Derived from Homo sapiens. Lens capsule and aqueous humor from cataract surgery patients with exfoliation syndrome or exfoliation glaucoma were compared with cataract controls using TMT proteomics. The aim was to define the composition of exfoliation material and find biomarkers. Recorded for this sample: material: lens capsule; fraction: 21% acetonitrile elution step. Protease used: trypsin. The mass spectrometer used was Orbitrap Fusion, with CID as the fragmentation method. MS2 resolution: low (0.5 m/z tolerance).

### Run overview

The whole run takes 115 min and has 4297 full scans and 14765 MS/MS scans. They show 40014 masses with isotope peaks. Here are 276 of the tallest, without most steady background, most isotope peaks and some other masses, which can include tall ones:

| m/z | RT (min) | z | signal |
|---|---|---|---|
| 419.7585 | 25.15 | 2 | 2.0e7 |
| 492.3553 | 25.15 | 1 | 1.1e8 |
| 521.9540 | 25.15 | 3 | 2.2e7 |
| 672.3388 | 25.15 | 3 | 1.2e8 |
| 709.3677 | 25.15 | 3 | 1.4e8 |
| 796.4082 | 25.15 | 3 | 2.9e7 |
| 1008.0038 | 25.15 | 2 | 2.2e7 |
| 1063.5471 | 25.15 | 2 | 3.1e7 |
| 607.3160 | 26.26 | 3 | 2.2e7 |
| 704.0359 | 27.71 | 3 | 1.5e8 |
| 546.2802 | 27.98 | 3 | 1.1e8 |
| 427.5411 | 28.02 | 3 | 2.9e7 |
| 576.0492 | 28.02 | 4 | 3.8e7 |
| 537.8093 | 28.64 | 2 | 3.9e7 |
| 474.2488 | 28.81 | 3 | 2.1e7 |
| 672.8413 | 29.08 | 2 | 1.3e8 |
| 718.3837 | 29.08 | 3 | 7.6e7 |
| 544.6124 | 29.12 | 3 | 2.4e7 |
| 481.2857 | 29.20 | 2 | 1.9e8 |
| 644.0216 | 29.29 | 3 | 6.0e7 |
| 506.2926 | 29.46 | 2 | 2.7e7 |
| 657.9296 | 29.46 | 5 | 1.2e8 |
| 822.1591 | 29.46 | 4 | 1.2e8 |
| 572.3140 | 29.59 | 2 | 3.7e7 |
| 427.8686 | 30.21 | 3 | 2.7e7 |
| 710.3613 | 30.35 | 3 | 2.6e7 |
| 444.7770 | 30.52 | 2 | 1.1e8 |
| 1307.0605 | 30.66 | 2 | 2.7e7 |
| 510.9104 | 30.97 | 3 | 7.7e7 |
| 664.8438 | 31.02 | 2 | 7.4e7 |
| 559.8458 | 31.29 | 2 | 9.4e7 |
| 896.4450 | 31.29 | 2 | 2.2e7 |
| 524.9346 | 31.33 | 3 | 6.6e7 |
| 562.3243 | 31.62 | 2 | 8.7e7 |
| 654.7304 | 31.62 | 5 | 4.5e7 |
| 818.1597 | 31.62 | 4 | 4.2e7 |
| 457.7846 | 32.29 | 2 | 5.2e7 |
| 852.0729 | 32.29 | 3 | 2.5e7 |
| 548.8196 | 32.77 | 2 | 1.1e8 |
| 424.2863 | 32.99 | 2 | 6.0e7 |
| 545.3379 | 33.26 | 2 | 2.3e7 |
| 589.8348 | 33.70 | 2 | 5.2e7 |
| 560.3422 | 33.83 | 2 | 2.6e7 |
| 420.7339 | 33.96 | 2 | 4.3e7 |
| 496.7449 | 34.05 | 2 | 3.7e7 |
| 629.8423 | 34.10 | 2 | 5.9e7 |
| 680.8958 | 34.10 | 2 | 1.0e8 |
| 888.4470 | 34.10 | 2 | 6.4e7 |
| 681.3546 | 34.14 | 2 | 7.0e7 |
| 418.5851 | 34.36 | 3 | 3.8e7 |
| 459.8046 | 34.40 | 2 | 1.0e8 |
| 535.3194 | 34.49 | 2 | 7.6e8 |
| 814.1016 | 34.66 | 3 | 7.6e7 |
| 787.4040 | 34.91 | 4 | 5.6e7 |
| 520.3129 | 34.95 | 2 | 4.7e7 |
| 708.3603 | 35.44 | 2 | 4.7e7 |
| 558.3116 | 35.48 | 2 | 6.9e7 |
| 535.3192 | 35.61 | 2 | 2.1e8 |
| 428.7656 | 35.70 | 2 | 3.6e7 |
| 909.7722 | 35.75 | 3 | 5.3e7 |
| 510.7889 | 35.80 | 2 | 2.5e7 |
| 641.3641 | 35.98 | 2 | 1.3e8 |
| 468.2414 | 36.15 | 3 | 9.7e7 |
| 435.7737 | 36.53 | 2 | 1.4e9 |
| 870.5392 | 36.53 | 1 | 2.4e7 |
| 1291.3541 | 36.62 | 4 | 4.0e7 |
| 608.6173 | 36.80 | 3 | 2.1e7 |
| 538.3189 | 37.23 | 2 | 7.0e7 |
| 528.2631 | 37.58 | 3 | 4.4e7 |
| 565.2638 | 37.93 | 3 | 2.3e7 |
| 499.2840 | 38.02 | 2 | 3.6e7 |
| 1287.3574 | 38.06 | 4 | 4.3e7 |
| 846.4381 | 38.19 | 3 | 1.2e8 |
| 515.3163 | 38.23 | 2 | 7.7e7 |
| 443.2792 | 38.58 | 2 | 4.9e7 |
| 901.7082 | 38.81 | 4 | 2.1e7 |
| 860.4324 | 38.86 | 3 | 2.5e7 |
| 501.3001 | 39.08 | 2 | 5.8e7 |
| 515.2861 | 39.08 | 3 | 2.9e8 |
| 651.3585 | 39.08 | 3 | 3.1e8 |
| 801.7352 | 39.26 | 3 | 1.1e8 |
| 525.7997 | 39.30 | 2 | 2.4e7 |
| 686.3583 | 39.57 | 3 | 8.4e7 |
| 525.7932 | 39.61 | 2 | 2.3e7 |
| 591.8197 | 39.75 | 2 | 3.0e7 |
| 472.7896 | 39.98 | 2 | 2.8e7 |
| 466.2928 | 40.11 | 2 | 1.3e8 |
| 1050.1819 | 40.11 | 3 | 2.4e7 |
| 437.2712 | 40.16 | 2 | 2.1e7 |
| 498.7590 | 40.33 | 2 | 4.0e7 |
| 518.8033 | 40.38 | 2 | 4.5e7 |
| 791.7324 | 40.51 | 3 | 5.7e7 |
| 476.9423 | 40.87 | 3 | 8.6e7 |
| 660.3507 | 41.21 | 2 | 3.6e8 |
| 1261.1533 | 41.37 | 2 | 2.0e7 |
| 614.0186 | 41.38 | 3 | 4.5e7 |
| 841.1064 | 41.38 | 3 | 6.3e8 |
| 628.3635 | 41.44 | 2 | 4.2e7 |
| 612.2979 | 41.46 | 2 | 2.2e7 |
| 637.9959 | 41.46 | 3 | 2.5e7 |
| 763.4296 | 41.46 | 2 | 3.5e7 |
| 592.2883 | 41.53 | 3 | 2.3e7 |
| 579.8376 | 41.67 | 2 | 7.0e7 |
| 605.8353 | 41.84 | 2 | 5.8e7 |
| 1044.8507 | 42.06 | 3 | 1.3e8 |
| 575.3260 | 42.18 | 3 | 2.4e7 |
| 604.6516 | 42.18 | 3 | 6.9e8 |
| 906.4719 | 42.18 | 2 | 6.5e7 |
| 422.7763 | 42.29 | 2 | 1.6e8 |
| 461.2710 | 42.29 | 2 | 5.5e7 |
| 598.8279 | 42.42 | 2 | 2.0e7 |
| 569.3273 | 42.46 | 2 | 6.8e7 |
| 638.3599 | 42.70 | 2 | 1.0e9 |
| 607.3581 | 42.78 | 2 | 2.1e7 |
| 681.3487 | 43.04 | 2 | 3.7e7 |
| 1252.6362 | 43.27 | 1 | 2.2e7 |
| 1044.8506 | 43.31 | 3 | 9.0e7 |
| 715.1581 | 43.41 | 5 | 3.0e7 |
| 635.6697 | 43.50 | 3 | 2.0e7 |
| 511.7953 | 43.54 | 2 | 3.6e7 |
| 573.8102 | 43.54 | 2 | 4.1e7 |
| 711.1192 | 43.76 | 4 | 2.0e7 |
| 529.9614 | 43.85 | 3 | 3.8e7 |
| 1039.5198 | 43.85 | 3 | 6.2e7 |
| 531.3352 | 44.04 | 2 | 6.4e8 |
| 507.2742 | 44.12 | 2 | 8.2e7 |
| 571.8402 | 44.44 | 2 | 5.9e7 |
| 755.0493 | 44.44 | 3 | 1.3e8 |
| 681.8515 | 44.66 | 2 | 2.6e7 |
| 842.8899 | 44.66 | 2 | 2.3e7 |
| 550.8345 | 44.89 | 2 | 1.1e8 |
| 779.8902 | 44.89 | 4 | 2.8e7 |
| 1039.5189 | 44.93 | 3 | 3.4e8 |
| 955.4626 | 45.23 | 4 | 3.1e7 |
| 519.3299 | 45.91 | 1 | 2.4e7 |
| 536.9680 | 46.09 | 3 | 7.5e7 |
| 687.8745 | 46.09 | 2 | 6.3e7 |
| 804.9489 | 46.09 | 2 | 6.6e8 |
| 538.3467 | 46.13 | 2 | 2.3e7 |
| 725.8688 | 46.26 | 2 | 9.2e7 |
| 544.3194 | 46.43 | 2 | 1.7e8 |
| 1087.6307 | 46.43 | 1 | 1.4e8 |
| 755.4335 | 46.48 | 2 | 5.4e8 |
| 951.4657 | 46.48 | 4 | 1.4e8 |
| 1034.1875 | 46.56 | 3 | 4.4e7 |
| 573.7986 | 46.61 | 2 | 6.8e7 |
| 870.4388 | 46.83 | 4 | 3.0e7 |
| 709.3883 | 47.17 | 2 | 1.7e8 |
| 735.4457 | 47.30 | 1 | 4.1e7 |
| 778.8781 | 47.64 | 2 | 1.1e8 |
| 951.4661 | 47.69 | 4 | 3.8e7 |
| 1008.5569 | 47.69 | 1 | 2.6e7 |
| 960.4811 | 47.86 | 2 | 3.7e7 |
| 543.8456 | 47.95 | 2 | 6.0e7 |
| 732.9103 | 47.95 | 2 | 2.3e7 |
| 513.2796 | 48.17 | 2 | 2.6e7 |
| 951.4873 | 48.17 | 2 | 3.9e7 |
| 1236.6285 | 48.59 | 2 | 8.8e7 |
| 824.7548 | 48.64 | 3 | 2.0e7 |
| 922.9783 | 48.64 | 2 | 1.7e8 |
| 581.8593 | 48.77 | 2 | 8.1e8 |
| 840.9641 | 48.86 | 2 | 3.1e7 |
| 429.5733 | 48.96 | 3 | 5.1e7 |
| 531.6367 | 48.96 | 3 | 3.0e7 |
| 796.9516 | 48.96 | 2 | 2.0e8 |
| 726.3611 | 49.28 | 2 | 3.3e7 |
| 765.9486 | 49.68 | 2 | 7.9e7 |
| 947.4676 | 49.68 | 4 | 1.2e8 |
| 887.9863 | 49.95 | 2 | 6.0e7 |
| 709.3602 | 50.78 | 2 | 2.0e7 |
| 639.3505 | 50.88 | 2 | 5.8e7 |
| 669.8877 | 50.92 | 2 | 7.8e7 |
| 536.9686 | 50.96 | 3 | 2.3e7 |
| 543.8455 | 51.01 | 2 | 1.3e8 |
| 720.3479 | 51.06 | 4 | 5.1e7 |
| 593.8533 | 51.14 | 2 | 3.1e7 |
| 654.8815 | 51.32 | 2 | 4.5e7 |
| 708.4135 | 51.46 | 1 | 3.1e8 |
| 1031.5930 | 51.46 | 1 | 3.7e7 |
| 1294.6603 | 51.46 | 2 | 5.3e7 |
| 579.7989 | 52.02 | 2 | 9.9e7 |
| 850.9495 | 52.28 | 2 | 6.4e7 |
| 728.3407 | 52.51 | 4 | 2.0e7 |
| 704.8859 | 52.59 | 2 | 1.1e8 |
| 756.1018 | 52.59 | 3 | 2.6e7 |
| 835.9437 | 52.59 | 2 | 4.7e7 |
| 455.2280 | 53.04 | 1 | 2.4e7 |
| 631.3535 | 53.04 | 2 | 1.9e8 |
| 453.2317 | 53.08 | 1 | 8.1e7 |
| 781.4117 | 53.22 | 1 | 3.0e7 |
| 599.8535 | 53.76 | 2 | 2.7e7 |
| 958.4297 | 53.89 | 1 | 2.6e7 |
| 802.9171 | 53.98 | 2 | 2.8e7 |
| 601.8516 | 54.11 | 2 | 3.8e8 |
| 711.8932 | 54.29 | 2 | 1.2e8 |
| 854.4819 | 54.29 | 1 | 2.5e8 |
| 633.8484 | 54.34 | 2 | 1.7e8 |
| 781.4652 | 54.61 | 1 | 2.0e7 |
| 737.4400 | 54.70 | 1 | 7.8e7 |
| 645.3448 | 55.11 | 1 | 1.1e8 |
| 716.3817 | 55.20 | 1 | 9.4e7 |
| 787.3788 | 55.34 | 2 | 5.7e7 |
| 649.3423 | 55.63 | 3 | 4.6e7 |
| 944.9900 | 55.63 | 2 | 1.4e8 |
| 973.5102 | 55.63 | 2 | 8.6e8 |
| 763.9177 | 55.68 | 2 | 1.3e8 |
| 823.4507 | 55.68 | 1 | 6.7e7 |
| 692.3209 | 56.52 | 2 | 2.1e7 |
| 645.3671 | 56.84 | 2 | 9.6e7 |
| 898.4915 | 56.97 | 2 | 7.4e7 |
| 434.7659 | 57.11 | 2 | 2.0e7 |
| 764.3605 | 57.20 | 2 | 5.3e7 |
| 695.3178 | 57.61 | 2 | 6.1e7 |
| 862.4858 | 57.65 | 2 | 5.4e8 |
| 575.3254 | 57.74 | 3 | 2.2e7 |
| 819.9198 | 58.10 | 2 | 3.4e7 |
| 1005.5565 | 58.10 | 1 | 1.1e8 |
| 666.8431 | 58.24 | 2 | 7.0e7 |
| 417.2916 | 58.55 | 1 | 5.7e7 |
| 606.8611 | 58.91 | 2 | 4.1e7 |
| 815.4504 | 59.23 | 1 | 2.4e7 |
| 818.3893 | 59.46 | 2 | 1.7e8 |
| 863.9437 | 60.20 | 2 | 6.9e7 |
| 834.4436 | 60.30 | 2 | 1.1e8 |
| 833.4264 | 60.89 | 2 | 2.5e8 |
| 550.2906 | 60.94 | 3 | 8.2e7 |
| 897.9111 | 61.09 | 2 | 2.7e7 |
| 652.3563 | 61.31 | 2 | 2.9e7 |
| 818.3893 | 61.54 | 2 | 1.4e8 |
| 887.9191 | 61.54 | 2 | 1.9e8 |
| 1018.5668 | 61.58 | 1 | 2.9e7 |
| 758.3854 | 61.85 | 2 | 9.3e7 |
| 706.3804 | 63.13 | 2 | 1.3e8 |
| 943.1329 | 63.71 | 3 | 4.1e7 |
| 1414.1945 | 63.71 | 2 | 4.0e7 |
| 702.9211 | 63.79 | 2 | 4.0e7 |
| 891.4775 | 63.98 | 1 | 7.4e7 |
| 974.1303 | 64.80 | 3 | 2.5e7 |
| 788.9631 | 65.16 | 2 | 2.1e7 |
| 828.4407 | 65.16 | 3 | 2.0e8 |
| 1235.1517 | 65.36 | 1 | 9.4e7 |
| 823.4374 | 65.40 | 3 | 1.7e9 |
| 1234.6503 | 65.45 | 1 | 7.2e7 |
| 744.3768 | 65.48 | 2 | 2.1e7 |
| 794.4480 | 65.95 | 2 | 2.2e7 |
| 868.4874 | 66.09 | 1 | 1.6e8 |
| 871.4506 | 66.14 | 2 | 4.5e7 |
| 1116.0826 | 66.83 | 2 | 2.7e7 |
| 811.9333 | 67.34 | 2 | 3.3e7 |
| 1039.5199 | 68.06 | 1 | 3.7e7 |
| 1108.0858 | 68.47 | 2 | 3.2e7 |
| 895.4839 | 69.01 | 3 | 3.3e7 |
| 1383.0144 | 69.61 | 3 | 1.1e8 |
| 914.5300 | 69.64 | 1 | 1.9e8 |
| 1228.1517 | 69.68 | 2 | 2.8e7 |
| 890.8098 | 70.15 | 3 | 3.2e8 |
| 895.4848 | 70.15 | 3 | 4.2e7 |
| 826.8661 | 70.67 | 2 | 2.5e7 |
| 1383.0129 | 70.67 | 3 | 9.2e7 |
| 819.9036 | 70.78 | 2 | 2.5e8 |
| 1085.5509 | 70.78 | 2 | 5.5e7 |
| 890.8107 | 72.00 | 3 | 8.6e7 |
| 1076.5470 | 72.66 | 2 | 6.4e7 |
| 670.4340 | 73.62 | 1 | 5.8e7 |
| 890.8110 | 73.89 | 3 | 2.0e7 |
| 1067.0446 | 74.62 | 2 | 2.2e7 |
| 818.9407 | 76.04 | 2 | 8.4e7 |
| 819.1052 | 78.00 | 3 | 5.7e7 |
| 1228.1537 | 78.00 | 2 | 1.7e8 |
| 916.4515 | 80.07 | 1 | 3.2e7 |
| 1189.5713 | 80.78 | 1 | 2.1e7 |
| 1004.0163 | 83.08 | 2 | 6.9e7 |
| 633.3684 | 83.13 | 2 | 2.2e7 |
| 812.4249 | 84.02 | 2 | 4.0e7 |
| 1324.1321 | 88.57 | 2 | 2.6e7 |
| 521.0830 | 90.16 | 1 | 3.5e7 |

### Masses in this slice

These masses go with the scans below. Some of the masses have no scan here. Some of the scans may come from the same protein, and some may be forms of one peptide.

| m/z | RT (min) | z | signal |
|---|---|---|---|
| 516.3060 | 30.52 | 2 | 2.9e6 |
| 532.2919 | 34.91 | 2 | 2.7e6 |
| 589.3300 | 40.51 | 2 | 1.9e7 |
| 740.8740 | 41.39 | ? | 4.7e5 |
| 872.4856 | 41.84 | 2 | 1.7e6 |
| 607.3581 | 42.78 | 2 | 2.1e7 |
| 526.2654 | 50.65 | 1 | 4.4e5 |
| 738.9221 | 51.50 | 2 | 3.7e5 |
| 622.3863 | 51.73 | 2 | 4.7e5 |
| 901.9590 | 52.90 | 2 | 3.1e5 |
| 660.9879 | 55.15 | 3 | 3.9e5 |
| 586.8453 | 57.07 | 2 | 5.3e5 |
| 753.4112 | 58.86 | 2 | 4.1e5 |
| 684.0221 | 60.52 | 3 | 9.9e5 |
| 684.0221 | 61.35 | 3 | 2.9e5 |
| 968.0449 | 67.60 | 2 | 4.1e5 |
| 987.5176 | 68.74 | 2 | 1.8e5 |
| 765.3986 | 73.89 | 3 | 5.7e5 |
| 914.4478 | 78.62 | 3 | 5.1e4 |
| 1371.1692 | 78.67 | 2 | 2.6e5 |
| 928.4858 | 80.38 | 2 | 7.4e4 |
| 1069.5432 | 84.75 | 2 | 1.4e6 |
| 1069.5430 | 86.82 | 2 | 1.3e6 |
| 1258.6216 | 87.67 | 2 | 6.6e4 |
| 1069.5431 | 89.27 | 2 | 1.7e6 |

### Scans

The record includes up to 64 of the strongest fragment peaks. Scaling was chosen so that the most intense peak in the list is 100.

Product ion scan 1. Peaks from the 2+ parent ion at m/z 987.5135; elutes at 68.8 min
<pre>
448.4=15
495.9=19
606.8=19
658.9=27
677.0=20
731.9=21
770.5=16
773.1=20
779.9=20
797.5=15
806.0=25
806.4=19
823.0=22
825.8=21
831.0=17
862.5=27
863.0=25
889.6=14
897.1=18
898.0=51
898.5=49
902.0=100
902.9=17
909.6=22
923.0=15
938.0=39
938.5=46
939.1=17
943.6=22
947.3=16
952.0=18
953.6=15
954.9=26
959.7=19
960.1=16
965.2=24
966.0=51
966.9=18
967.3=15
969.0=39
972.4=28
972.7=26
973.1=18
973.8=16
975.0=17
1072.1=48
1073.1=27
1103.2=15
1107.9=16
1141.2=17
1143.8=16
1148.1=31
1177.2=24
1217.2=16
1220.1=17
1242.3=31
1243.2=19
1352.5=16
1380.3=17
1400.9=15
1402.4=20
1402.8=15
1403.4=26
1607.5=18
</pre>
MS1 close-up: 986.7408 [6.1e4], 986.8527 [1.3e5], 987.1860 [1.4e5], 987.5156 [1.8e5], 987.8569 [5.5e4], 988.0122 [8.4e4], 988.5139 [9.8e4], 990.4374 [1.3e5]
Putative peptide: unidentified

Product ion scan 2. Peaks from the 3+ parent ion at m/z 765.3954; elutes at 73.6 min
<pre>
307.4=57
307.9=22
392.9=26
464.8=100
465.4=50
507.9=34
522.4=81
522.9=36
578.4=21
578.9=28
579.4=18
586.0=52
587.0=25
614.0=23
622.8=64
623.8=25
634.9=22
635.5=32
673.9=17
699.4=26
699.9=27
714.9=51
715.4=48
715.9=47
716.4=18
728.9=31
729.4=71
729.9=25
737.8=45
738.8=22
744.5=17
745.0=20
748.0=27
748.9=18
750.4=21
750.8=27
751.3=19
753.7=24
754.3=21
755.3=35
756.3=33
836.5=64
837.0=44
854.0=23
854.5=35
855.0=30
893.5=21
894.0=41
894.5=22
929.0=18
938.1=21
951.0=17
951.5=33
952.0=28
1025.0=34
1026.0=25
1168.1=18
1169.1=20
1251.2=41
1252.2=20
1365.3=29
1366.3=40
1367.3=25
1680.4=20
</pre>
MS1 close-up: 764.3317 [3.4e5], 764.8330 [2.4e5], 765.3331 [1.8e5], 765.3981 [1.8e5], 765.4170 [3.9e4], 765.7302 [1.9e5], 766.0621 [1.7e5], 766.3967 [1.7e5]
Putative peptide: [TMT6plex]-RIDLSNN[Deamidated]LISSIDN[Deamidated]DAFR
Assignment confidence: tentative, 50%
Close rivals: [TMT6plex]-RIDLSN[Deamidated]NLISSIDN[Deamidated]DAFR (tentative, 45%)
Too few site-determining ions to place the modification firmly.
What each peak is for the leading candidate: y3 = 392.9; y4 = 507.9; y5 = 622.8; y6 = 737.8; y8 = 938.1; y9 = 1025.0; y11 = 1251.2; y12 = 1366.3; y15 = 1680.4; b3 = 614.0; b3++ = 307.4; b6++ = 464.8; b7++ = 522.4; b8++ = 578.9; b9++ = 635.5; b13++ = 836.5; b14++ = 894.0; b15++ = 951.5; a3 = 586.0; y5 isotope = 623.8; y6 isotope = 738.8; y9 isotope = 1026.0; y11 isotope = 1252.2; y12 isotope = 1367.3

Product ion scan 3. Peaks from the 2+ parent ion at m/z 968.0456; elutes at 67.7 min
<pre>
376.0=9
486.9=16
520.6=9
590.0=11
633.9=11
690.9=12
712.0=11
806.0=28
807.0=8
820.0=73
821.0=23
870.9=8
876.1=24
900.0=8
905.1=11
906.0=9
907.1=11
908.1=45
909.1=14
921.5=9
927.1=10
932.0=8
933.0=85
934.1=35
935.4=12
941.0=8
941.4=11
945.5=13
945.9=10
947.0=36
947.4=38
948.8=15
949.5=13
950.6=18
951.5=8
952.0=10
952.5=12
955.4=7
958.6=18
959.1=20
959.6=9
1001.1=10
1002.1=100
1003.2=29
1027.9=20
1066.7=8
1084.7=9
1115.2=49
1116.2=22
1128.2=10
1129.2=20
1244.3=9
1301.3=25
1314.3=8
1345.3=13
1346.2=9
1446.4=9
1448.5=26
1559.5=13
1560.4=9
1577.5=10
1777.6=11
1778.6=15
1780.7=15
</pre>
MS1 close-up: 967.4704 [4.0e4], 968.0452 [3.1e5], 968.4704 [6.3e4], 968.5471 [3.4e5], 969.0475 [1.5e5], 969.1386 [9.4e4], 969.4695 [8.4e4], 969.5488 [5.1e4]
Putative peptide: [TMT6plex]-Q[Deamidated]QFGELPVSETLK[TMT6plex]
Assignment confidence: tentative, 60%
Close rivals: [TMT6plex]-QQ[Deamidated]FGELPVSETLK[TMT6plex] (speculative, 35%)
Too few site-determining ions to place the modification firmly.
What each peak is for the leading candidate: y1 = 376.0; y3 = 590.0; y5 = 806.0; y6 = 905.1; y7 = 1002.1; y8 = 1115.2; y9 = 1244.3; y10 = 1301.3; y11 = 1448.5; b2 = 486.9; b3 = 633.9; b5 = 820.0; b6 = 933.0; b8 = 1129.2; b10 = 1345.3; b11 = 1446.4; b12 = 1559.5; p-H2O++ = 958.6; y5 isotope = 807.0; b5 isotope = 821.0; b6 isotope = 934.1; y7 isotope = 1003.2; y8 isotope = 1116.2; b10 isotope = 1346.2; b12 isotope = 1560.4

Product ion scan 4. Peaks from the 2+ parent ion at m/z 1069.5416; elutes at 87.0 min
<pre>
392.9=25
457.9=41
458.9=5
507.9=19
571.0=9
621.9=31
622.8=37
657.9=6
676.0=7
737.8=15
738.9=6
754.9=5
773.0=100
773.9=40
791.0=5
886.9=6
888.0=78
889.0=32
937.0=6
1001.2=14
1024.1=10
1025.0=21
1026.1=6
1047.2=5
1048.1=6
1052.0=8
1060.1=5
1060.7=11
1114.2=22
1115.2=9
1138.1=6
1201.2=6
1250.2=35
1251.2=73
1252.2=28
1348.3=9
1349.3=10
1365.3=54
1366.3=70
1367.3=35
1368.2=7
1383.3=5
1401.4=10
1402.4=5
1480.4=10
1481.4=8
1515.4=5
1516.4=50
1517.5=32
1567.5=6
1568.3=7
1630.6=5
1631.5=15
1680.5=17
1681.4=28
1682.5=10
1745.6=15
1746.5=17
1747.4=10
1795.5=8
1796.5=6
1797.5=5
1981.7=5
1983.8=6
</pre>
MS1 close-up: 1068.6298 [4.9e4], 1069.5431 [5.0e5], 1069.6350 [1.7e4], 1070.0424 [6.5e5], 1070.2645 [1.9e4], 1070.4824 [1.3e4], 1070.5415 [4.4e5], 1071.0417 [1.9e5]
Putative peptide: [TMT6plex]-IDLSN[Deamidated]N[Deamidated]LISSIDNDAFR
Assignment confidence: firm, 99%
What each peak is: y3 = 392.9; y4 = 507.9; y5 = 621.9; y8 = 937.0; y9 = 1024.1; y11 = 1250.2; y12 = 1365.3; y13 = 1480.4; y14 = 1567.5; y15 = 1680.5; y16 = 1795.5; b2 = 457.9; b3 = 571.0; b4 = 657.9; b5 = 773.0; b6 = 888.0; b7 = 1001.2; b8 = 1114.2; b9 = 1201.2; b11 = 1401.4; b12 = 1516.4; b13 = 1630.6; b14 = 1745.6; y12-NH3 = 1348.3; b5-H2O = 754.9; b11-H2O = 1383.3; p-H2O++ = 1060.1; b2 isotope = 458.9; b5 isotope = 773.9; b6 isotope = 889.0; b8 isotope = 1115.2; b11 isotope = 1402.4; y13 isotope = 1481.4; b12 isotope = 1517.5; b14 isotope = 1746.5; y16 isotope = 1796.5

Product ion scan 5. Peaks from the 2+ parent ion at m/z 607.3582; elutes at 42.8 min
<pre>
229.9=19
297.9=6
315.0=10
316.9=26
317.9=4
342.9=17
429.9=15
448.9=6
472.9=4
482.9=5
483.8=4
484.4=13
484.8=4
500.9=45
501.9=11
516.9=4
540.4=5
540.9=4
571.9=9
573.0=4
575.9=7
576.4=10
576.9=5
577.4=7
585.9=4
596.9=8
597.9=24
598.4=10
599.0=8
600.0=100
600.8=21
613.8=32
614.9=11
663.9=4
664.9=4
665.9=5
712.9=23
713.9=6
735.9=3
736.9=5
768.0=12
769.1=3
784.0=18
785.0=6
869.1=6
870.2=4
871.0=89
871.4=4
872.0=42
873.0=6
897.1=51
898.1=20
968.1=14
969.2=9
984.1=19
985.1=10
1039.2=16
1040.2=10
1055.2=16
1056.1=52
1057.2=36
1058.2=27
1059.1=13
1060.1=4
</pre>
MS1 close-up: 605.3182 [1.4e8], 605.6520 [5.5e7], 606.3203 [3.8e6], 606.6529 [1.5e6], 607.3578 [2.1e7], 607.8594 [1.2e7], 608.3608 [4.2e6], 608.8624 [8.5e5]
Putative peptide: [TMT6plex]-LSAVPAEAAR
Assignment confidence: firm, 99%
What each peak is: y3 = 316.9; y5 = 516.9; y6 = 613.8; y7 = 712.9; y8 = 784.0; y9 = 871.0; b1 = 342.9; b2 = 429.9; b3 = 500.9; b4 = 600.0; b6 = 768.0; b7 = 897.1; b8 = 968.1; b9 = 1039.2; y6-NH3 = 596.9; b3-H2O = 482.9; a1 = 315.0; a3 = 472.9; a4 = 571.9; p-H2O++ = 597.9; b3 isotope = 501.9; b4 isotope = 600.8; y6 isotope = 614.9; y7 isotope = 713.9; b6 isotope = 769.1; y8 isotope = 785.0; b7 isotope = 898.1; b8 isotope = 969.2; b9 isotope = 1040.2

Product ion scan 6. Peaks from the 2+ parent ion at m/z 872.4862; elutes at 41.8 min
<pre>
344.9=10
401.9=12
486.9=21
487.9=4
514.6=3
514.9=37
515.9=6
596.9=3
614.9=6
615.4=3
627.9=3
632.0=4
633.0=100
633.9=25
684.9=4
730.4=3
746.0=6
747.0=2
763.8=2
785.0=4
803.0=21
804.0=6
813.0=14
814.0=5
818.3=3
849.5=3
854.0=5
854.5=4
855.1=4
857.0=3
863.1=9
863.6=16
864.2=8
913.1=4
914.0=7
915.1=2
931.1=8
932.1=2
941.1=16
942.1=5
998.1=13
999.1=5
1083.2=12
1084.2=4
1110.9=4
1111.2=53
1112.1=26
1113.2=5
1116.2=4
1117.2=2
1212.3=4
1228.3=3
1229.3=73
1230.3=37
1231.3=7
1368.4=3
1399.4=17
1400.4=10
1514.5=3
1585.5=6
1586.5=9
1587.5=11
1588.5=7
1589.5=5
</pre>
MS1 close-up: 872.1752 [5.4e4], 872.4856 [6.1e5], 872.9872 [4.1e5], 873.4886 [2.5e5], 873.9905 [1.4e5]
Putative peptide: [TMT6plex]-DGLP[Oxidation]GQQGLP[Oxidation]GSK[TMT6plex]
Assignment confidence: fair, 75%
What each peak is: y4 = 633.0; y5 = 746.0; y6 = 803.0; y7 = 931.1; y9 = 1116.2; y10 = 1229.3; y12 = 1399.4; b1 = 344.9; b2 = 401.9; b3 = 514.9; b4 = 627.9; b5 = 684.9; b6 = 813.0; b7 = 941.1; b8 = 998.1; b9 = 1111.2; b12 = 1368.4; y10-NH3 = 1212.3; a3 = 486.9; a9 = 1083.2; p-H2O++ = 863.1; b3 isotope = 515.9; y4 isotope = 633.9; y5 isotope = 747.0; y6 isotope = 804.0; b6 isotope = 814.0; y7 isotope = 932.1; b7 isotope = 942.1; b8 isotope = 999.1; b9 isotope = 1112.1; y9 isotope = 1117.2; y10 isotope = 1230.3; y12 isotope = 1400.4

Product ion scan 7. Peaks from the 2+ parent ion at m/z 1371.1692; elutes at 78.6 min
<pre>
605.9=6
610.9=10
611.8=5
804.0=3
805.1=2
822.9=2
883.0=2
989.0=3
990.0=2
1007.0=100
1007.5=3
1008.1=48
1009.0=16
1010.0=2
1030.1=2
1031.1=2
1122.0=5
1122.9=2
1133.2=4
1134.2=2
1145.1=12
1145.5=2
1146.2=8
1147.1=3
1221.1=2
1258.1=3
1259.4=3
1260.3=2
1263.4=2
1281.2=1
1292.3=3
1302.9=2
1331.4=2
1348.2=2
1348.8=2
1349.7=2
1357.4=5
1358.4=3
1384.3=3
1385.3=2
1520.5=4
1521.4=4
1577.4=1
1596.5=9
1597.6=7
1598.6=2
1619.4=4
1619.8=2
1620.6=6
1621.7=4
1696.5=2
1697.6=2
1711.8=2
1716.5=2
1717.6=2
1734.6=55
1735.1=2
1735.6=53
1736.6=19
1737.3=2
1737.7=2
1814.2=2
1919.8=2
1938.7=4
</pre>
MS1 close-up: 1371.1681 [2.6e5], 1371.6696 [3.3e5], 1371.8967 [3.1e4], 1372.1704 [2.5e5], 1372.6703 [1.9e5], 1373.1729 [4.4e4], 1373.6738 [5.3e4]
Putative peptide: [TMT6plex]-FTQPTPEDLVYVDPSPDYC[Carbamidomethyl]LR
Assignment confidence: good, 90%
What each peak is: y4 = 610.9; y8 = 1007.0; y9 = 1122.0; y10 = 1221.1; y11 = 1384.3; y13 = 1596.5; b3 = 605.9; b5 = 804.0; b8 = 1145.1; b10 = 1357.4; b11 = 1520.5; b12 = 1619.4; b13 = 1734.6; y8-H2O = 989.0; y4 isotope = 611.8; y8-H2O isotope = 990.0; y9 isotope = 1122.9; b10 isotope = 1358.4; y11 isotope = 1385.3; b11 isotope = 1521.4; y13 isotope = 1597.6

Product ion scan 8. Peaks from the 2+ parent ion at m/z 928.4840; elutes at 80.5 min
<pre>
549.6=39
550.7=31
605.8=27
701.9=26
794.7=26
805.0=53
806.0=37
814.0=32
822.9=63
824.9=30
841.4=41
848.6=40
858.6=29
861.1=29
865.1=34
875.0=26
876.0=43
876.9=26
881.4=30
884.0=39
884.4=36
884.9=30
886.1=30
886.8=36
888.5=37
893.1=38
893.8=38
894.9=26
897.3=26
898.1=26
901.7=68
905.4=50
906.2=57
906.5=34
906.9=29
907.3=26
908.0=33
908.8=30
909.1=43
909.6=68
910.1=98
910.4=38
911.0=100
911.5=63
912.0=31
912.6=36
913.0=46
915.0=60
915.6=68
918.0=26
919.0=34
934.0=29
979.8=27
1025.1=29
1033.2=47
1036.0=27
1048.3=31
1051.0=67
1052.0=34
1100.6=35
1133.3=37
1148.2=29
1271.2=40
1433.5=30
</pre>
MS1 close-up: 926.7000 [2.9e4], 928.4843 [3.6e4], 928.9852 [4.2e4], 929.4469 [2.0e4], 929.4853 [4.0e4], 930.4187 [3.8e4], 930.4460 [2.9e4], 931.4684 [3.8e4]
Putative peptide: unidentified

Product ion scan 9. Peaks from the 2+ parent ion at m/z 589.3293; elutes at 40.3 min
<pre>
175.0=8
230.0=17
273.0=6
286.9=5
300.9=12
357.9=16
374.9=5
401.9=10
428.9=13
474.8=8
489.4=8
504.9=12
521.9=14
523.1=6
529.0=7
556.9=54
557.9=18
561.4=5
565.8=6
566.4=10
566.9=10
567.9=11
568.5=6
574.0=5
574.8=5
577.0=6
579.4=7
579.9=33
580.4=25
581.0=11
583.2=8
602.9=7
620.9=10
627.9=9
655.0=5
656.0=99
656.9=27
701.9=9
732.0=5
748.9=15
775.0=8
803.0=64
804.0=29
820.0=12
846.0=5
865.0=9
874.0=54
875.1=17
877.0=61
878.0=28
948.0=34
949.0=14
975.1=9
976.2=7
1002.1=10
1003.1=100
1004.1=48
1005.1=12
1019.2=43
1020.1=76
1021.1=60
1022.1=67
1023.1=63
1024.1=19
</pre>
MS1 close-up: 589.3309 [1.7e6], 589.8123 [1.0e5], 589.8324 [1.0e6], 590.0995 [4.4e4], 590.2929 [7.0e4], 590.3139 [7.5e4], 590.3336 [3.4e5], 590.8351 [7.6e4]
Putative peptide: [TMT6plex]-AGAQVFAER
Assignment confidence: firm, 99%
What each peak is: y4 = 521.9; y5 = 620.9; y6 = 748.9; y7 = 820.0; y8 = 877.0; b1 = 300.9; b2 = 357.9; b3 = 428.9; b4 = 556.9; b5 = 656.0; b6 = 803.0; b7 = 874.0; b8 = 1003.1; y4-NH3 = 504.9; y5-H2O = 602.9; y6-NH3 = 732.0; a4 = 529.0; a6 = 775.0; a7 = 846.0; p-H2O++ = 579.9; y4 isotope = 523.1; b4 isotope = 557.9; b5 isotope = 656.9; b6 isotope = 804.0; b7 isotope = 875.1; y8 isotope = 878.0; b8 isotope = 1004.1

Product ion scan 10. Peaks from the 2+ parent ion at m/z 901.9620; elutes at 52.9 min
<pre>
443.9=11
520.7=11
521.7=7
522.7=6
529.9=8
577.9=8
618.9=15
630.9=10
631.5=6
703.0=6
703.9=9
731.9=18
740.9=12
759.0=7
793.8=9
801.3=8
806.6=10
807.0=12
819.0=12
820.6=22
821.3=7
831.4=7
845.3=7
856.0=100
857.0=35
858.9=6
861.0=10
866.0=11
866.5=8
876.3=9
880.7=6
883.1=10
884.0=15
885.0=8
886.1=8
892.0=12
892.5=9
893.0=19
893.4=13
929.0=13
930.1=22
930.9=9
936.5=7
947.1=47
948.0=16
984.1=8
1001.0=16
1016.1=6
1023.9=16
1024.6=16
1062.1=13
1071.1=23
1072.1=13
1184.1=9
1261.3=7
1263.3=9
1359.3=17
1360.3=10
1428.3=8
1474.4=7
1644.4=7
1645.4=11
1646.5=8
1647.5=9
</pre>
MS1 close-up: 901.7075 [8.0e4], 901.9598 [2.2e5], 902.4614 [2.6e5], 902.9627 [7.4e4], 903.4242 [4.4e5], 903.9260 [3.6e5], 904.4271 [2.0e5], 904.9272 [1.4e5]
Putative peptide: [TMT6plex]-QGYYN[Deamidated]QAEGWK[TMT6plex]
Assignment confidence: fair, 65%
Close rivals: [TMT6plex]-QGYYNQ[Deamidated]AEGWK[TMT6plex] (speculative, 5%)
Too few site-determining ions to place the modification firmly.
What each peak is for the leading candidate: y3 = 618.9; y5 = 819.0; y6 = 947.1; y7 = 1062.1; b3 = 577.9; b4 = 740.9; b5 = 856.0; b6 = 984.1; b8 = 1184.1; y6-H2O = 929.0; y6-NH3 = 930.1; y10-NH3 = 1428.3; p-H2O++ = 892.5; b5 isotope = 857.0; y6-NH3 isotope = 930.9; y6 isotope = 948.0

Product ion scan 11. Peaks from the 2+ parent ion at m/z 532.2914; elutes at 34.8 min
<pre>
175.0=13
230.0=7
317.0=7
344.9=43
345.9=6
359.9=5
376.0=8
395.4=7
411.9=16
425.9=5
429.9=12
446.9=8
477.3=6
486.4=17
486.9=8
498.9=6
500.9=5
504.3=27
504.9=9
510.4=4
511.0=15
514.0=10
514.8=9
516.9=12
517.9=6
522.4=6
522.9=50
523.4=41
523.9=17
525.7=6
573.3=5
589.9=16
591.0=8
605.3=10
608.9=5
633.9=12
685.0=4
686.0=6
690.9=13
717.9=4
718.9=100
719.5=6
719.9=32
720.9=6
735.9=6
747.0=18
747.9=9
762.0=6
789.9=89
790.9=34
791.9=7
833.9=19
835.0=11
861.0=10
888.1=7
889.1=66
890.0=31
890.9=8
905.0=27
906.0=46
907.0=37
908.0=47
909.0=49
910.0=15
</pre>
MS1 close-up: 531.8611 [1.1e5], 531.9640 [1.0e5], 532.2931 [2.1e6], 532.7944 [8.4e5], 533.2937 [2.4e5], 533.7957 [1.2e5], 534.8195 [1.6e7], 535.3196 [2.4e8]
Putative peptide: [TMT6plex]-SLC[Carbamidomethyl]EAVR
Assignment confidence: good, 90%
What each peak is: y1 = 175.0; y3 = 344.9; y5 = 633.9; y6 = 747.0; b1 = 317.0; b2 = 429.9; b3 = 589.9; b4 = 718.9; b5 = 789.9; b6 = 889.1; b2-H2O = 411.9; a5 = 762.0; p-H2O++ = 522.9; b3 isotope = 591.0; y6 isotope = 747.9; b5 isotope = 790.9; b6 isotope = 890.0

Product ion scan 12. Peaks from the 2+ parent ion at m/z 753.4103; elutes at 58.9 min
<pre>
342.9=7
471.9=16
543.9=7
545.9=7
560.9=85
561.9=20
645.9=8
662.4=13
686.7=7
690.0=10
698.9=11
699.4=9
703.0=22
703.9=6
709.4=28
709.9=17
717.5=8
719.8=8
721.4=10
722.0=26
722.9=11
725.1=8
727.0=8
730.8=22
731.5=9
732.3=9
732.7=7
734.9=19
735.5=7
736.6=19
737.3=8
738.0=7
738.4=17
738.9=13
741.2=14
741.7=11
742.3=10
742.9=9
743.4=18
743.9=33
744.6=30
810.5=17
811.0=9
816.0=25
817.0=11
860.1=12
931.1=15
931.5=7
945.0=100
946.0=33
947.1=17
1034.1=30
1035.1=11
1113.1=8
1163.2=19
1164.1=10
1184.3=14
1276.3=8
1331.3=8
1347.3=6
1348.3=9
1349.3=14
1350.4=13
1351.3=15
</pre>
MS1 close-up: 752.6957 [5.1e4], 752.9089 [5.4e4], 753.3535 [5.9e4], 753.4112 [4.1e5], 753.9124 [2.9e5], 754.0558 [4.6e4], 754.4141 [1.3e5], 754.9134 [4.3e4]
Putative peptide: [TMT6plex]-LQ[Deamidated]SSGIQ[Deamidated]PAAFR
Assignment confidence: firm, 98%
What each peak is: y5 = 560.9; y6 = 690.0; y8 = 860.1; y10 = 1034.1; y11 = 1163.2; b1 = 342.9; b2 = 471.9; b4 = 645.9; b5 = 703.0; b6 = 816.0; b7 = 945.0; b9 = 1113.1; b10 = 1184.3; b11 = 1331.3; y5-NH3 = 543.9; p-H2O++ = 743.9; y5 isotope = 561.9; b5 isotope = 703.9; b6 isotope = 817.0; b7 isotope = 946.0; y10 isotope = 1035.1; y11 isotope = 1164.1

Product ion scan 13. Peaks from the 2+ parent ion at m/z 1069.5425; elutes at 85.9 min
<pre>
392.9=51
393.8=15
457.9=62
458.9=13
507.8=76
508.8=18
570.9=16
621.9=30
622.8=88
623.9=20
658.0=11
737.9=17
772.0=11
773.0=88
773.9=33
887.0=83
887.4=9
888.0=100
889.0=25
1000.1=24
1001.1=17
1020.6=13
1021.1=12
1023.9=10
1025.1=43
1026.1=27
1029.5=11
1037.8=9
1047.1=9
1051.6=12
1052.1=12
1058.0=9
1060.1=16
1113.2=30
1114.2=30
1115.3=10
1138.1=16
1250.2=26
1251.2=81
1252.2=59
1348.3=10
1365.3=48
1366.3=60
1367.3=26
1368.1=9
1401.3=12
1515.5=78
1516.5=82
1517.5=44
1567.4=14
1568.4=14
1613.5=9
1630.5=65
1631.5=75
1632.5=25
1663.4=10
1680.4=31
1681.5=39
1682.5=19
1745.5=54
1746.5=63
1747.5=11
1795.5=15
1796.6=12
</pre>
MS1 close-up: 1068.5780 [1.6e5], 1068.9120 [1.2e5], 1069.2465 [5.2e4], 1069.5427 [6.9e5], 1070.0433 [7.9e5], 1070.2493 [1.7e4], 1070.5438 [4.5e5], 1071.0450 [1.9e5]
Same precursor as scan 4. A modification may sit on another residue here, which would move the fragments between the two sites. Shared peaks include that scan's b13, b14, y3, y4, y12, y14, y15 and y16.
Putative peptide: [TMT6plex]-IDLSN[Deamidated]NLISSIDN[Deamidated]DAFR
Assignment confidence: fair, 80%
Close rivals: [TMT6plex]-IDLSNN[Deamidated]LISSIDN[Deamidated]DAFR (speculative, 15%)
Too few site-determining ions to place the modification firmly.
What each peak is for the leading candidate: y3 = 392.9; y4 = 507.8; y5 = 622.8; y6 = 737.9; y9 = 1025.1; y10 = 1138.1; y11 = 1251.2; y12 = 1365.3; y14 = 1567.4; y15 = 1680.4; y16 = 1795.5; b2 = 457.9; b3 = 570.9; b4 = 658.0; b5 = 773.0; b6 = 887.0; b7 = 1000.1; b8 = 1113.2; b12 = 1515.5; b13 = 1630.5; b14 = 1745.5; y12-NH3 = 1348.3; y15-NH3 = 1663.4; b13-NH3 = 1613.5; p-H2O++ = 1060.1; y3 isotope = 393.8; b2 isotope = 458.9; y4 isotope = 508.8; y5 isotope = 623.9; b5 isotope = 773.9; b7 isotope = 1001.1; y9 isotope = 1026.1; y11 isotope = 1252.2; b12 isotope = 1516.5; y14 isotope = 1568.4; b13 isotope = 1631.5; y15 isotope = 1681.5; b14 isotope = 1746.5; y16 isotope = 1796.6

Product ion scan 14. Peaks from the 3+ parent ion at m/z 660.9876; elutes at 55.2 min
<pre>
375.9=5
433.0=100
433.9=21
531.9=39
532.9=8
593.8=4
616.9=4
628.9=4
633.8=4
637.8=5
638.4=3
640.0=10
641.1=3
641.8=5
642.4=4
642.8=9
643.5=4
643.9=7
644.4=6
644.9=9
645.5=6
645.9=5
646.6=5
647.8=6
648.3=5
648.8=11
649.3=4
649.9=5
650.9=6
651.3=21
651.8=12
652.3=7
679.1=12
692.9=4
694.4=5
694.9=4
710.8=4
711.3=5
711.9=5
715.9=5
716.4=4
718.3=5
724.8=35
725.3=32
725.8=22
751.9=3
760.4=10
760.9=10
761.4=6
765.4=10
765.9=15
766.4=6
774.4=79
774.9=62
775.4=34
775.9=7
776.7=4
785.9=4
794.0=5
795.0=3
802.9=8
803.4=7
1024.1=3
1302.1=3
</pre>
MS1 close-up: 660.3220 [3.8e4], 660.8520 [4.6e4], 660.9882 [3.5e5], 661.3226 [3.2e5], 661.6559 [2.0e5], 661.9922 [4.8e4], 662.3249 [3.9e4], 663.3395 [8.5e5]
Putative peptide: LC[Carbamidomethyl]HPC[Carbamidomethyl]QIDYDFVGK[TMT6plex]
Assignment confidence: firm, 99%
What each peak is: y1 = 375.9; y2 = 433.0; y3 = 531.9; y4 = 679.1; y11++ = 785.9; b8 = 1024.1; b10++ = 651.3; b11++ = 724.8; b12++ = 774.4; a5 = 640.0; y9-NH3++ or y9-H2O++ = 648.8; y2 isotope = 433.9; y3 isotope = 532.9

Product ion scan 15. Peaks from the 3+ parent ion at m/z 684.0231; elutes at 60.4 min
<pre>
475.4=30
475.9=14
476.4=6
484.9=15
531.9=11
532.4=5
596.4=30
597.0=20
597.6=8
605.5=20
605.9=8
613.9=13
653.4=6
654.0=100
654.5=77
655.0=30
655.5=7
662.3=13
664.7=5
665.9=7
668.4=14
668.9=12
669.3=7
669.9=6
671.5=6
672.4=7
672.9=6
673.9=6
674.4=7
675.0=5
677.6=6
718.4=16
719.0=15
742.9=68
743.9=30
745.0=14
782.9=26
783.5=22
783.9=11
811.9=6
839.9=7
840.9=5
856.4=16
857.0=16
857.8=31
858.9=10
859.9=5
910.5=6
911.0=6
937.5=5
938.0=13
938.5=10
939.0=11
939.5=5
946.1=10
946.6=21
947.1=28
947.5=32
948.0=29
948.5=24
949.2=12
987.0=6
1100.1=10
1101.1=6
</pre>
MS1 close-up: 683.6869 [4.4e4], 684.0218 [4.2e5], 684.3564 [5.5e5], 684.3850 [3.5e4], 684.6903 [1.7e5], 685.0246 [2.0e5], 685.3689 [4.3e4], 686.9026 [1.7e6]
Putative peptide: [TMT6plex]-SK[TMT6plex]FELEN[Deamidated]EEFYR
Assignment confidence: good, 95%
What each peak is: b2 = 674.4; b4++ = 475.9; b5++ = 532.4; b6++ = 597.0; b7++ = 654.5; b8++ = 719.0; b9++ = 783.5; b10++ = 857.0; b11++ = 938.5

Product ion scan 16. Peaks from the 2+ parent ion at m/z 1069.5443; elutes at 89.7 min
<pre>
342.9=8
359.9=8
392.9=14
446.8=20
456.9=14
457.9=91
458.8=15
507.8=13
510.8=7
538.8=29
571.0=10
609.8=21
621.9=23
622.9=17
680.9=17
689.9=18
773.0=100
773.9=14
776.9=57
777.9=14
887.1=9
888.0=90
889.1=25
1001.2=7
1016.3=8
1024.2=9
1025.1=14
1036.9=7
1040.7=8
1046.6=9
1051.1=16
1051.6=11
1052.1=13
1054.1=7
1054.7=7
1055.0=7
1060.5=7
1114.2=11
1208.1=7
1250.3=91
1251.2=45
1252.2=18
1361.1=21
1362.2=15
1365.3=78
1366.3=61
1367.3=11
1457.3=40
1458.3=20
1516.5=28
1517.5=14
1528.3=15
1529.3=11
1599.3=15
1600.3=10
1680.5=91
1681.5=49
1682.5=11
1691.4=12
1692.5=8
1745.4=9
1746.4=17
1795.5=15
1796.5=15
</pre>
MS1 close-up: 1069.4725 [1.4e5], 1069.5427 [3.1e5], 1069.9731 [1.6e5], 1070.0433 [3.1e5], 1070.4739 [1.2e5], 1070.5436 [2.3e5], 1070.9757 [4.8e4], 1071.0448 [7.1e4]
The same precursor as scan 4, but 3 min later. The peaks in common include that scan's y3, y4, y5, y9, y11, y12, y15 and y16.
Putative peptide: [TMT6plex]-IDLSN[Deamidated]N[Deamidated]LISSIDNDAFR
Assignment confidence: good, 95%
What each peak is: y3 = 392.9; y4 = 507.8; y5 = 621.9; y9 = 1024.2; y11 = 1250.3; y12 = 1365.3; y15 = 1680.5; y16 = 1795.5; b1 = 342.9; b2 = 457.9; b3 = 571.0; b5 = 773.0; b6 = 888.0; b7 = 1001.2; b8 = 1114.2; b12 = 1516.5; b14 = 1745.4; p-H2O++ = 1060.5; b2 isotope = 458.8; b5 isotope = 773.9; b6 isotope = 889.1; y11 isotope = 1251.2; y12 isotope = 1366.3; b12 isotope = 1517.5; y15 isotope = 1681.5; y16 isotope = 1796.5

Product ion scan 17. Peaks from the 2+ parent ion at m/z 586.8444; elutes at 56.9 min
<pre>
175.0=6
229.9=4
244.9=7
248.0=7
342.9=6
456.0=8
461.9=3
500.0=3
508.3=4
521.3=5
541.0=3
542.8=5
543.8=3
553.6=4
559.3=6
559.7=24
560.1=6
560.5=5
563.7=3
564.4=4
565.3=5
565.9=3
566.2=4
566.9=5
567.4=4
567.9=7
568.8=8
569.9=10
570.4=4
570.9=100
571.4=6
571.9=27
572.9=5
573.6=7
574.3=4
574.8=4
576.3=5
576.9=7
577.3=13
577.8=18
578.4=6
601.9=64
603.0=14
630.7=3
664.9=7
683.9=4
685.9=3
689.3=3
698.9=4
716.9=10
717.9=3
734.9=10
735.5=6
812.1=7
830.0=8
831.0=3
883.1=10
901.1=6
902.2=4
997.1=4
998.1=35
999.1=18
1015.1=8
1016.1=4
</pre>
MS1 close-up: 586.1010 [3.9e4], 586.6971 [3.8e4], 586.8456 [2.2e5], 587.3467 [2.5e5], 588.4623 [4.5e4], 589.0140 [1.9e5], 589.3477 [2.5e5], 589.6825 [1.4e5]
Putative peptide: [TMT6plex]-LLDLQAN[Deamidated]R
Assignment confidence: good, 95%
What each peak is: y5 = 601.9; y6 = 716.9; y7 = 830.0; b1 = 342.9; b2 = 456.0; b3 = 570.9; b6 = 883.1; b7 = 998.1; y6-H2O = 698.9; y5 isotope = 603.0; y6 isotope = 717.9; y7 isotope = 831.0; b7 isotope = 999.1

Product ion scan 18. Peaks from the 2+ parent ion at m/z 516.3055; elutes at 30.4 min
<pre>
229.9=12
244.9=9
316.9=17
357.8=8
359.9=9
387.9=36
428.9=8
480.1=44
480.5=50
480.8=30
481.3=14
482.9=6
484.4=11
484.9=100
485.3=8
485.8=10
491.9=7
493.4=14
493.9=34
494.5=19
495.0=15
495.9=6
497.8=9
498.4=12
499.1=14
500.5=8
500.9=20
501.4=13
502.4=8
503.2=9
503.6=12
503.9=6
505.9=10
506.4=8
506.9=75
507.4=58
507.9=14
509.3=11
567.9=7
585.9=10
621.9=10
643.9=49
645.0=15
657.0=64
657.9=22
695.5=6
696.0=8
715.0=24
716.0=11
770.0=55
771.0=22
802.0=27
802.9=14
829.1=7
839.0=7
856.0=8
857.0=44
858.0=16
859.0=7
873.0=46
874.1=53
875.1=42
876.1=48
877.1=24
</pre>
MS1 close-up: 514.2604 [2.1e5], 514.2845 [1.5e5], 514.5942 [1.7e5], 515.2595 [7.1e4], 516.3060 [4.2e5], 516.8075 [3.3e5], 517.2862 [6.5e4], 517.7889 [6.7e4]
Putative peptide: [TMT6plex]-SAPTALSR
Assignment confidence: fair, 70%
What each peak is: y6 = 643.9; y7 = 715.0; b1 = 316.9; b2 = 387.9; b3 = 484.9; b4 = 585.9; b5 = 657.0; b6 = 770.0; b7 = 857.0; y4-NH3 = 428.9; b4-H2O = 567.9; b7-H2O = 839.0; a2 = 359.9; a7 = 829.1; y3-NH3 or y7++ = 357.8; p-H2O++ = 506.9; y6 isotope = 645.0; b5 isotope = 657.9; y7 isotope = 716.0; b6 isotope = 771.0; b7 isotope = 858.0

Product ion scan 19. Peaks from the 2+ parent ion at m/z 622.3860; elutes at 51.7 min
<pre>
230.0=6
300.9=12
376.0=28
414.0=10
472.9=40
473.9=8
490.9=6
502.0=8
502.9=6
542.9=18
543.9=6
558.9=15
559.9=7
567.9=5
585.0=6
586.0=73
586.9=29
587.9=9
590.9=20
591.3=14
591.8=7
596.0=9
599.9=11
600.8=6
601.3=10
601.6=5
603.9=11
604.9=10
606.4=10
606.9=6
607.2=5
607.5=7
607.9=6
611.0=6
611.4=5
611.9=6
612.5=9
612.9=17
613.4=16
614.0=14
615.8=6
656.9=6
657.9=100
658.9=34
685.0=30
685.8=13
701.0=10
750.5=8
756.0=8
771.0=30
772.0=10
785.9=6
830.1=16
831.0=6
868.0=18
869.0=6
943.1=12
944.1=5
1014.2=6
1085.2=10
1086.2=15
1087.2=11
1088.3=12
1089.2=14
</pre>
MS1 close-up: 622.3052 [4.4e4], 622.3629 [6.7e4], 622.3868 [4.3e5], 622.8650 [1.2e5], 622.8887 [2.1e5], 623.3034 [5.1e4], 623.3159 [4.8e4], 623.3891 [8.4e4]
Putative peptide: [TMT6plex]-AIEDLPK[TMT6plex]
Assignment confidence: tentative, 45%
Close rivals: [TMT6plex]-ALEDLPK[TMT6plex] (tentative, 45%)
Leucine and isoleucine cannot be told apart here.
What each peak is for the leading candidate: y1 = 376.0; y2 = 472.9; y3 = 586.0; y4 = 701.0; y5 = 830.1; y6 = 943.1; b1 = 300.9; b2 = 414.0; b3 = 542.9; b4 = 657.9; b5 = 771.0; b6 = 868.0; y3-H2O = 567.9; p-H2O++ = 612.9; y2 isotope = 473.9; b3 isotope = 543.9; y3 isotope = 586.9; b4 isotope = 658.9; b5 isotope = 772.0; y5 isotope = 831.0; b6 isotope = 869.0; y6 isotope = 944.1

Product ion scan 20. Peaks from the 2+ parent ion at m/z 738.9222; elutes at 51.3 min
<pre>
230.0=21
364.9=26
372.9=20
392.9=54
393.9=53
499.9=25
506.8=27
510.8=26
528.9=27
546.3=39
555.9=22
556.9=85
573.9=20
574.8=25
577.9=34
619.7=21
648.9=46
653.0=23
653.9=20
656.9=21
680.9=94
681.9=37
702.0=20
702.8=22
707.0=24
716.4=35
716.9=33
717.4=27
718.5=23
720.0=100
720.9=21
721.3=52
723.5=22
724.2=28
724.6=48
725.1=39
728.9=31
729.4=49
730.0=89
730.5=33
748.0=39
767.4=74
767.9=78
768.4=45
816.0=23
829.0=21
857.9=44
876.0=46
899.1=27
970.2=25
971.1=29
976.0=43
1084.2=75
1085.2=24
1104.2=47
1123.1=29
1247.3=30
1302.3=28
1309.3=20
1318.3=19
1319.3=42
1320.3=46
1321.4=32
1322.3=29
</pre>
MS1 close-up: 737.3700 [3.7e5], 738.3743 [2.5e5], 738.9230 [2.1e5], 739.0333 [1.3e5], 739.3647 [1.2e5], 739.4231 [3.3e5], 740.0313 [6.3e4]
Putative peptide: [TMT6plex]-YNAAVQVEVVR
Assignment confidence: firm, 99%
What each peak is: y3 = 372.9; y8 = 899.1; y9 = 970.2; y10 = 1084.2; b1 = 392.9; b2 = 506.8; b3 = 577.9; b4 = 648.9; b5 = 748.0; b6 = 876.0; b8 = 1104.2; b10 = 1302.3; a1 = 364.9; p-H2O++ = 730.0; y10 isotope = 1085.2

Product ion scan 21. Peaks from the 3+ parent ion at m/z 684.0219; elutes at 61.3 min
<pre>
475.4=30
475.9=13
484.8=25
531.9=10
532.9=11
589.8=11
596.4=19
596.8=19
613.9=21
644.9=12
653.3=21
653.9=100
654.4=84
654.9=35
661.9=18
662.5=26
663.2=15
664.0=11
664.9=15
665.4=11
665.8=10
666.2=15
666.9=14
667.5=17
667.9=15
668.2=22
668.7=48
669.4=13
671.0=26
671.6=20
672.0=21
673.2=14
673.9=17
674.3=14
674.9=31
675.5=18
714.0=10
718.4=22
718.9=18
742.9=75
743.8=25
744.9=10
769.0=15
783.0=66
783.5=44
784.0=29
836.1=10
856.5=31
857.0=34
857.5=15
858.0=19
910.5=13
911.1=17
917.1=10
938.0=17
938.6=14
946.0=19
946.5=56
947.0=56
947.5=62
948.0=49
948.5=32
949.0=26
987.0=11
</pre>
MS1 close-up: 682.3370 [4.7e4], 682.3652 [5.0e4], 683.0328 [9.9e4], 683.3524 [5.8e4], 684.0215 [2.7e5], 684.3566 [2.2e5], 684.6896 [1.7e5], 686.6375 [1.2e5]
Putative peptide: [TMT6plex]-SK[TMT6plex]FELEN[Deamidated]EEFYR
Assignment confidence: good, 95%
What each peak is: y3 = 484.8; y4 = 613.9; y5 = 742.9; y7 = 987.0; b4++ = 475.4; b7++ = 653.9; b9++ = 783.0; b10++ = 857.0; y5 isotope = 743.8

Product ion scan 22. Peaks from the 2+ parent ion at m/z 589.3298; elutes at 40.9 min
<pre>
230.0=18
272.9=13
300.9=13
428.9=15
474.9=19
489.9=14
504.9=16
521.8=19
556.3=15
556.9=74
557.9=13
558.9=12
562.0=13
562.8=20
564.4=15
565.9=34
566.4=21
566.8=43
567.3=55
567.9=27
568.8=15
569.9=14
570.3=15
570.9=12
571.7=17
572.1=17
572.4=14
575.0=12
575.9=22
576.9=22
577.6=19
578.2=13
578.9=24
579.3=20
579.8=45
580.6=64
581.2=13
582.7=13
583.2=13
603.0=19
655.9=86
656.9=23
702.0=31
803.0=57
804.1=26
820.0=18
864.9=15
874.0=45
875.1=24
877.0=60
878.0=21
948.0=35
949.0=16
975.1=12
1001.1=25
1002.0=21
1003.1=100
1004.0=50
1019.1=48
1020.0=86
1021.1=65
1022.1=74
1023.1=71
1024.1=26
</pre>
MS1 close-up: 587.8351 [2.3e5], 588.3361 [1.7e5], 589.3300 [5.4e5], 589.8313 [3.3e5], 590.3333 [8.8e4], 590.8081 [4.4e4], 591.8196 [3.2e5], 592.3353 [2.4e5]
The same precursor as scan 9. Shared peaks include scan 9's b4, b5, b6, b7, b8, y4, y7 and y8.
Putative peptide: [TMT6plex]-AGAQVFAER
Assignment confidence: firm, 99%
What each peak is: y4 = 521.8; y7 = 820.0; y8 = 877.0; b1 = 300.9; b3 = 428.9; b4 = 556.9; b5 = 655.9; b6 = 803.0; b7 = 874.0; b8 = 1003.1; y4-NH3 = 504.9; a1 = 272.9; p-H2O++ = 579.8; b4 isotope = 557.9; b5 isotope = 656.9; b6 isotope = 804.1; b7 isotope = 875.1; y8 isotope = 878.0; b8 isotope = 1004.0

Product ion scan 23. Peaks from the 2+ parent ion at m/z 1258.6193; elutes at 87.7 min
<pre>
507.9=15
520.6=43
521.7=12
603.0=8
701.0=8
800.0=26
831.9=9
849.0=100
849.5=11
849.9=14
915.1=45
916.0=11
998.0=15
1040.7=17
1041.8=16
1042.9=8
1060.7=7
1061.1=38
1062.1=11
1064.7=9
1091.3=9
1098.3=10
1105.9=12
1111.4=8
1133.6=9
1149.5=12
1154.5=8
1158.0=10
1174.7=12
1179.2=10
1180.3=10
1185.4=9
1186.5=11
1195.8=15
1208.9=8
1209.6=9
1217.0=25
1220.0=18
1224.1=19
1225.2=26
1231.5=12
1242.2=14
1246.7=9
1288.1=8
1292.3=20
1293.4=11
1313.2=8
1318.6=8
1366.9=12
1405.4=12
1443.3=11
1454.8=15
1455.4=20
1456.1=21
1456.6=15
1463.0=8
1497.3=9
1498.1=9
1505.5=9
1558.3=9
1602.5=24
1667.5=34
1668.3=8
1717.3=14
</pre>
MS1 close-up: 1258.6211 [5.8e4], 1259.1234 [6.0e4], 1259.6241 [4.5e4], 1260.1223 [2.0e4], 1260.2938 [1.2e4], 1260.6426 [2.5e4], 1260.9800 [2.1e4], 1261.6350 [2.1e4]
Putative peptide: [TMT6plex]-DAVSVVDTYLYPDPEDVFSR
Assignment confidence: good, 90%
What each peak is: y4 = 507.9; y7 = 849.0; y9 = 1061.1; b5 = 701.0; b6 = 800.0; b7 = 915.1; b9 = 1179.2; b10 = 1292.3; b11 = 1455.4; b13 = 1667.5; b7 isotope = 916.0; y9 isotope = 1062.1; b10 isotope = 1293.4; b13 isotope = 1668.3

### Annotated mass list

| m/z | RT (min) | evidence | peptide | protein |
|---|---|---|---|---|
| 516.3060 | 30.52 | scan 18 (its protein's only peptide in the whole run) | [TMT6plex]-SAPTALSR (uncertain) | CELSR1, if the peptide is right (rests on one peptide) |
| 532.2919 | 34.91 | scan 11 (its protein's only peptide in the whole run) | [TMT6plex]-SLC[Carbamidomethyl]EAVR | SFRP5 (rests on one peptide) |
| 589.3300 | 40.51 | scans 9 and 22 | [TMT6plex]-AGAQVFAER | METRN |
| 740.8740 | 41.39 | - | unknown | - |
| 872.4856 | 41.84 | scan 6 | [TMT6plex]-DGLP[Oxidation]GQQGLP[Oxidation]GSK[TMT6plex] (uncertain) | COL4A6, if the peptide is right |
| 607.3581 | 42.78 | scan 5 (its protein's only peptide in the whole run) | [TMT6plex]-LSAVPAEAAR | LRIT1 (rests on one peptide) |
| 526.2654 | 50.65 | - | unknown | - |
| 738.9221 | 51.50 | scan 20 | [TMT6plex]-YNAAVQVEVVR | WNT7B |
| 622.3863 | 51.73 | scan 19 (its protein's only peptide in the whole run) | [TMT6plex]-AIEDLPK[TMT6plex] (I or L uncertain) | CLUL1 (or a close relative) (rests on one peptide) |
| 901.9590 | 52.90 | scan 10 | [TMT6plex]-QGYYN[Deamidated]QAEGWK[TMT6plex] (uncertain) | WNT7B, if the peptide is right |
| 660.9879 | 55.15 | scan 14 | LC[Carbamidomethyl]HPC[Carbamidomethyl]QIDYDFVGK[TMT6plex] | CHST12 |
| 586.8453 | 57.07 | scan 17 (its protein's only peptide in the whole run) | [TMT6plex]-LLDLQAN[Deamidated]R | LRIT1 (rests on one peptide) |
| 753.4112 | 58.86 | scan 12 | [TMT6plex]-LQ[Deamidated]SSGIQ[Deamidated]PAAFR | OPTC |
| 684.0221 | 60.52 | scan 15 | [TMT6plex]-SK[TMT6plex]FELEN[Deamidated]EEFYR | CHST12 |
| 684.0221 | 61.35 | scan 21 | [TMT6plex]-SK[TMT6plex]FELEN[Deamidated]EEFYR | CHST12 |
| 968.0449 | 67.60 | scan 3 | [TMT6plex]-Q[Deamidated]QFGELPVSETLK[TMT6plex] (site uncertain) | COL4A6 |
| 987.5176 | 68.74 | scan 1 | unknown | - |
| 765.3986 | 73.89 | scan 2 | [TMT6plex]-RIDLSNN[Deamidated]LISSIDN[Deamidated]DAFR (site uncertain) | OPTC |
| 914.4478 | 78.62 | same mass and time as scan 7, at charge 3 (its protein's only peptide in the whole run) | [TMT6plex]-FTQPTPEDLVYVDPSPDYC[Carbamidomethyl]LR | WNT5B (rests on one peptide) |
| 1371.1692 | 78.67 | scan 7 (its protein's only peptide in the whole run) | [TMT6plex]-FTQPTPEDLVYVDPSPDYC[Carbamidomethyl]LR | WNT5B (rests on one peptide) |
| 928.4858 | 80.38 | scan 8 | unknown | - |
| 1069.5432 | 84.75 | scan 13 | [TMT6plex]-IDLSN[Deamidated]NLISSIDN[Deamidated]DAFR (site uncertain) | OPTC |
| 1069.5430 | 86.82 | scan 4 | [TMT6plex]-IDLSN[Deamidated]N[Deamidated]LISSIDNDAFR | OPTC |
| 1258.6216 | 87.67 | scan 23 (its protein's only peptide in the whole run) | [TMT6plex]-DAVSVVDTYLYPDPEDVFSR | DNASE1L2 (rests on one peptide) |
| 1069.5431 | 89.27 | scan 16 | [TMT6plex]-IDLSN[Deamidated]N[Deamidated]LISSIDNDAFR | OPTC |

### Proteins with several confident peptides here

- Scans 2, 4, 12, 13 and 16: 3 peptides of Opticin (OPTC, Q9UBM4). These scans cover residues 181-198 and 233-244 of its 332 residues.
- Scans 5 and 17: 2 peptides of Leucine-rich repeat, immunoglobulin-like domain and transmembrane domain-containing protein 1 (LRIT1, Q9P2V4). These scans cover residues 135-152 of its 623 residues.
- Scans 14, 15 and 21: 2 peptides of Carbohydrate sulfotransferase 12 (CHST12, Q9NRB3). These scans cover residues 257-268 and 328-341 of its 414 residues.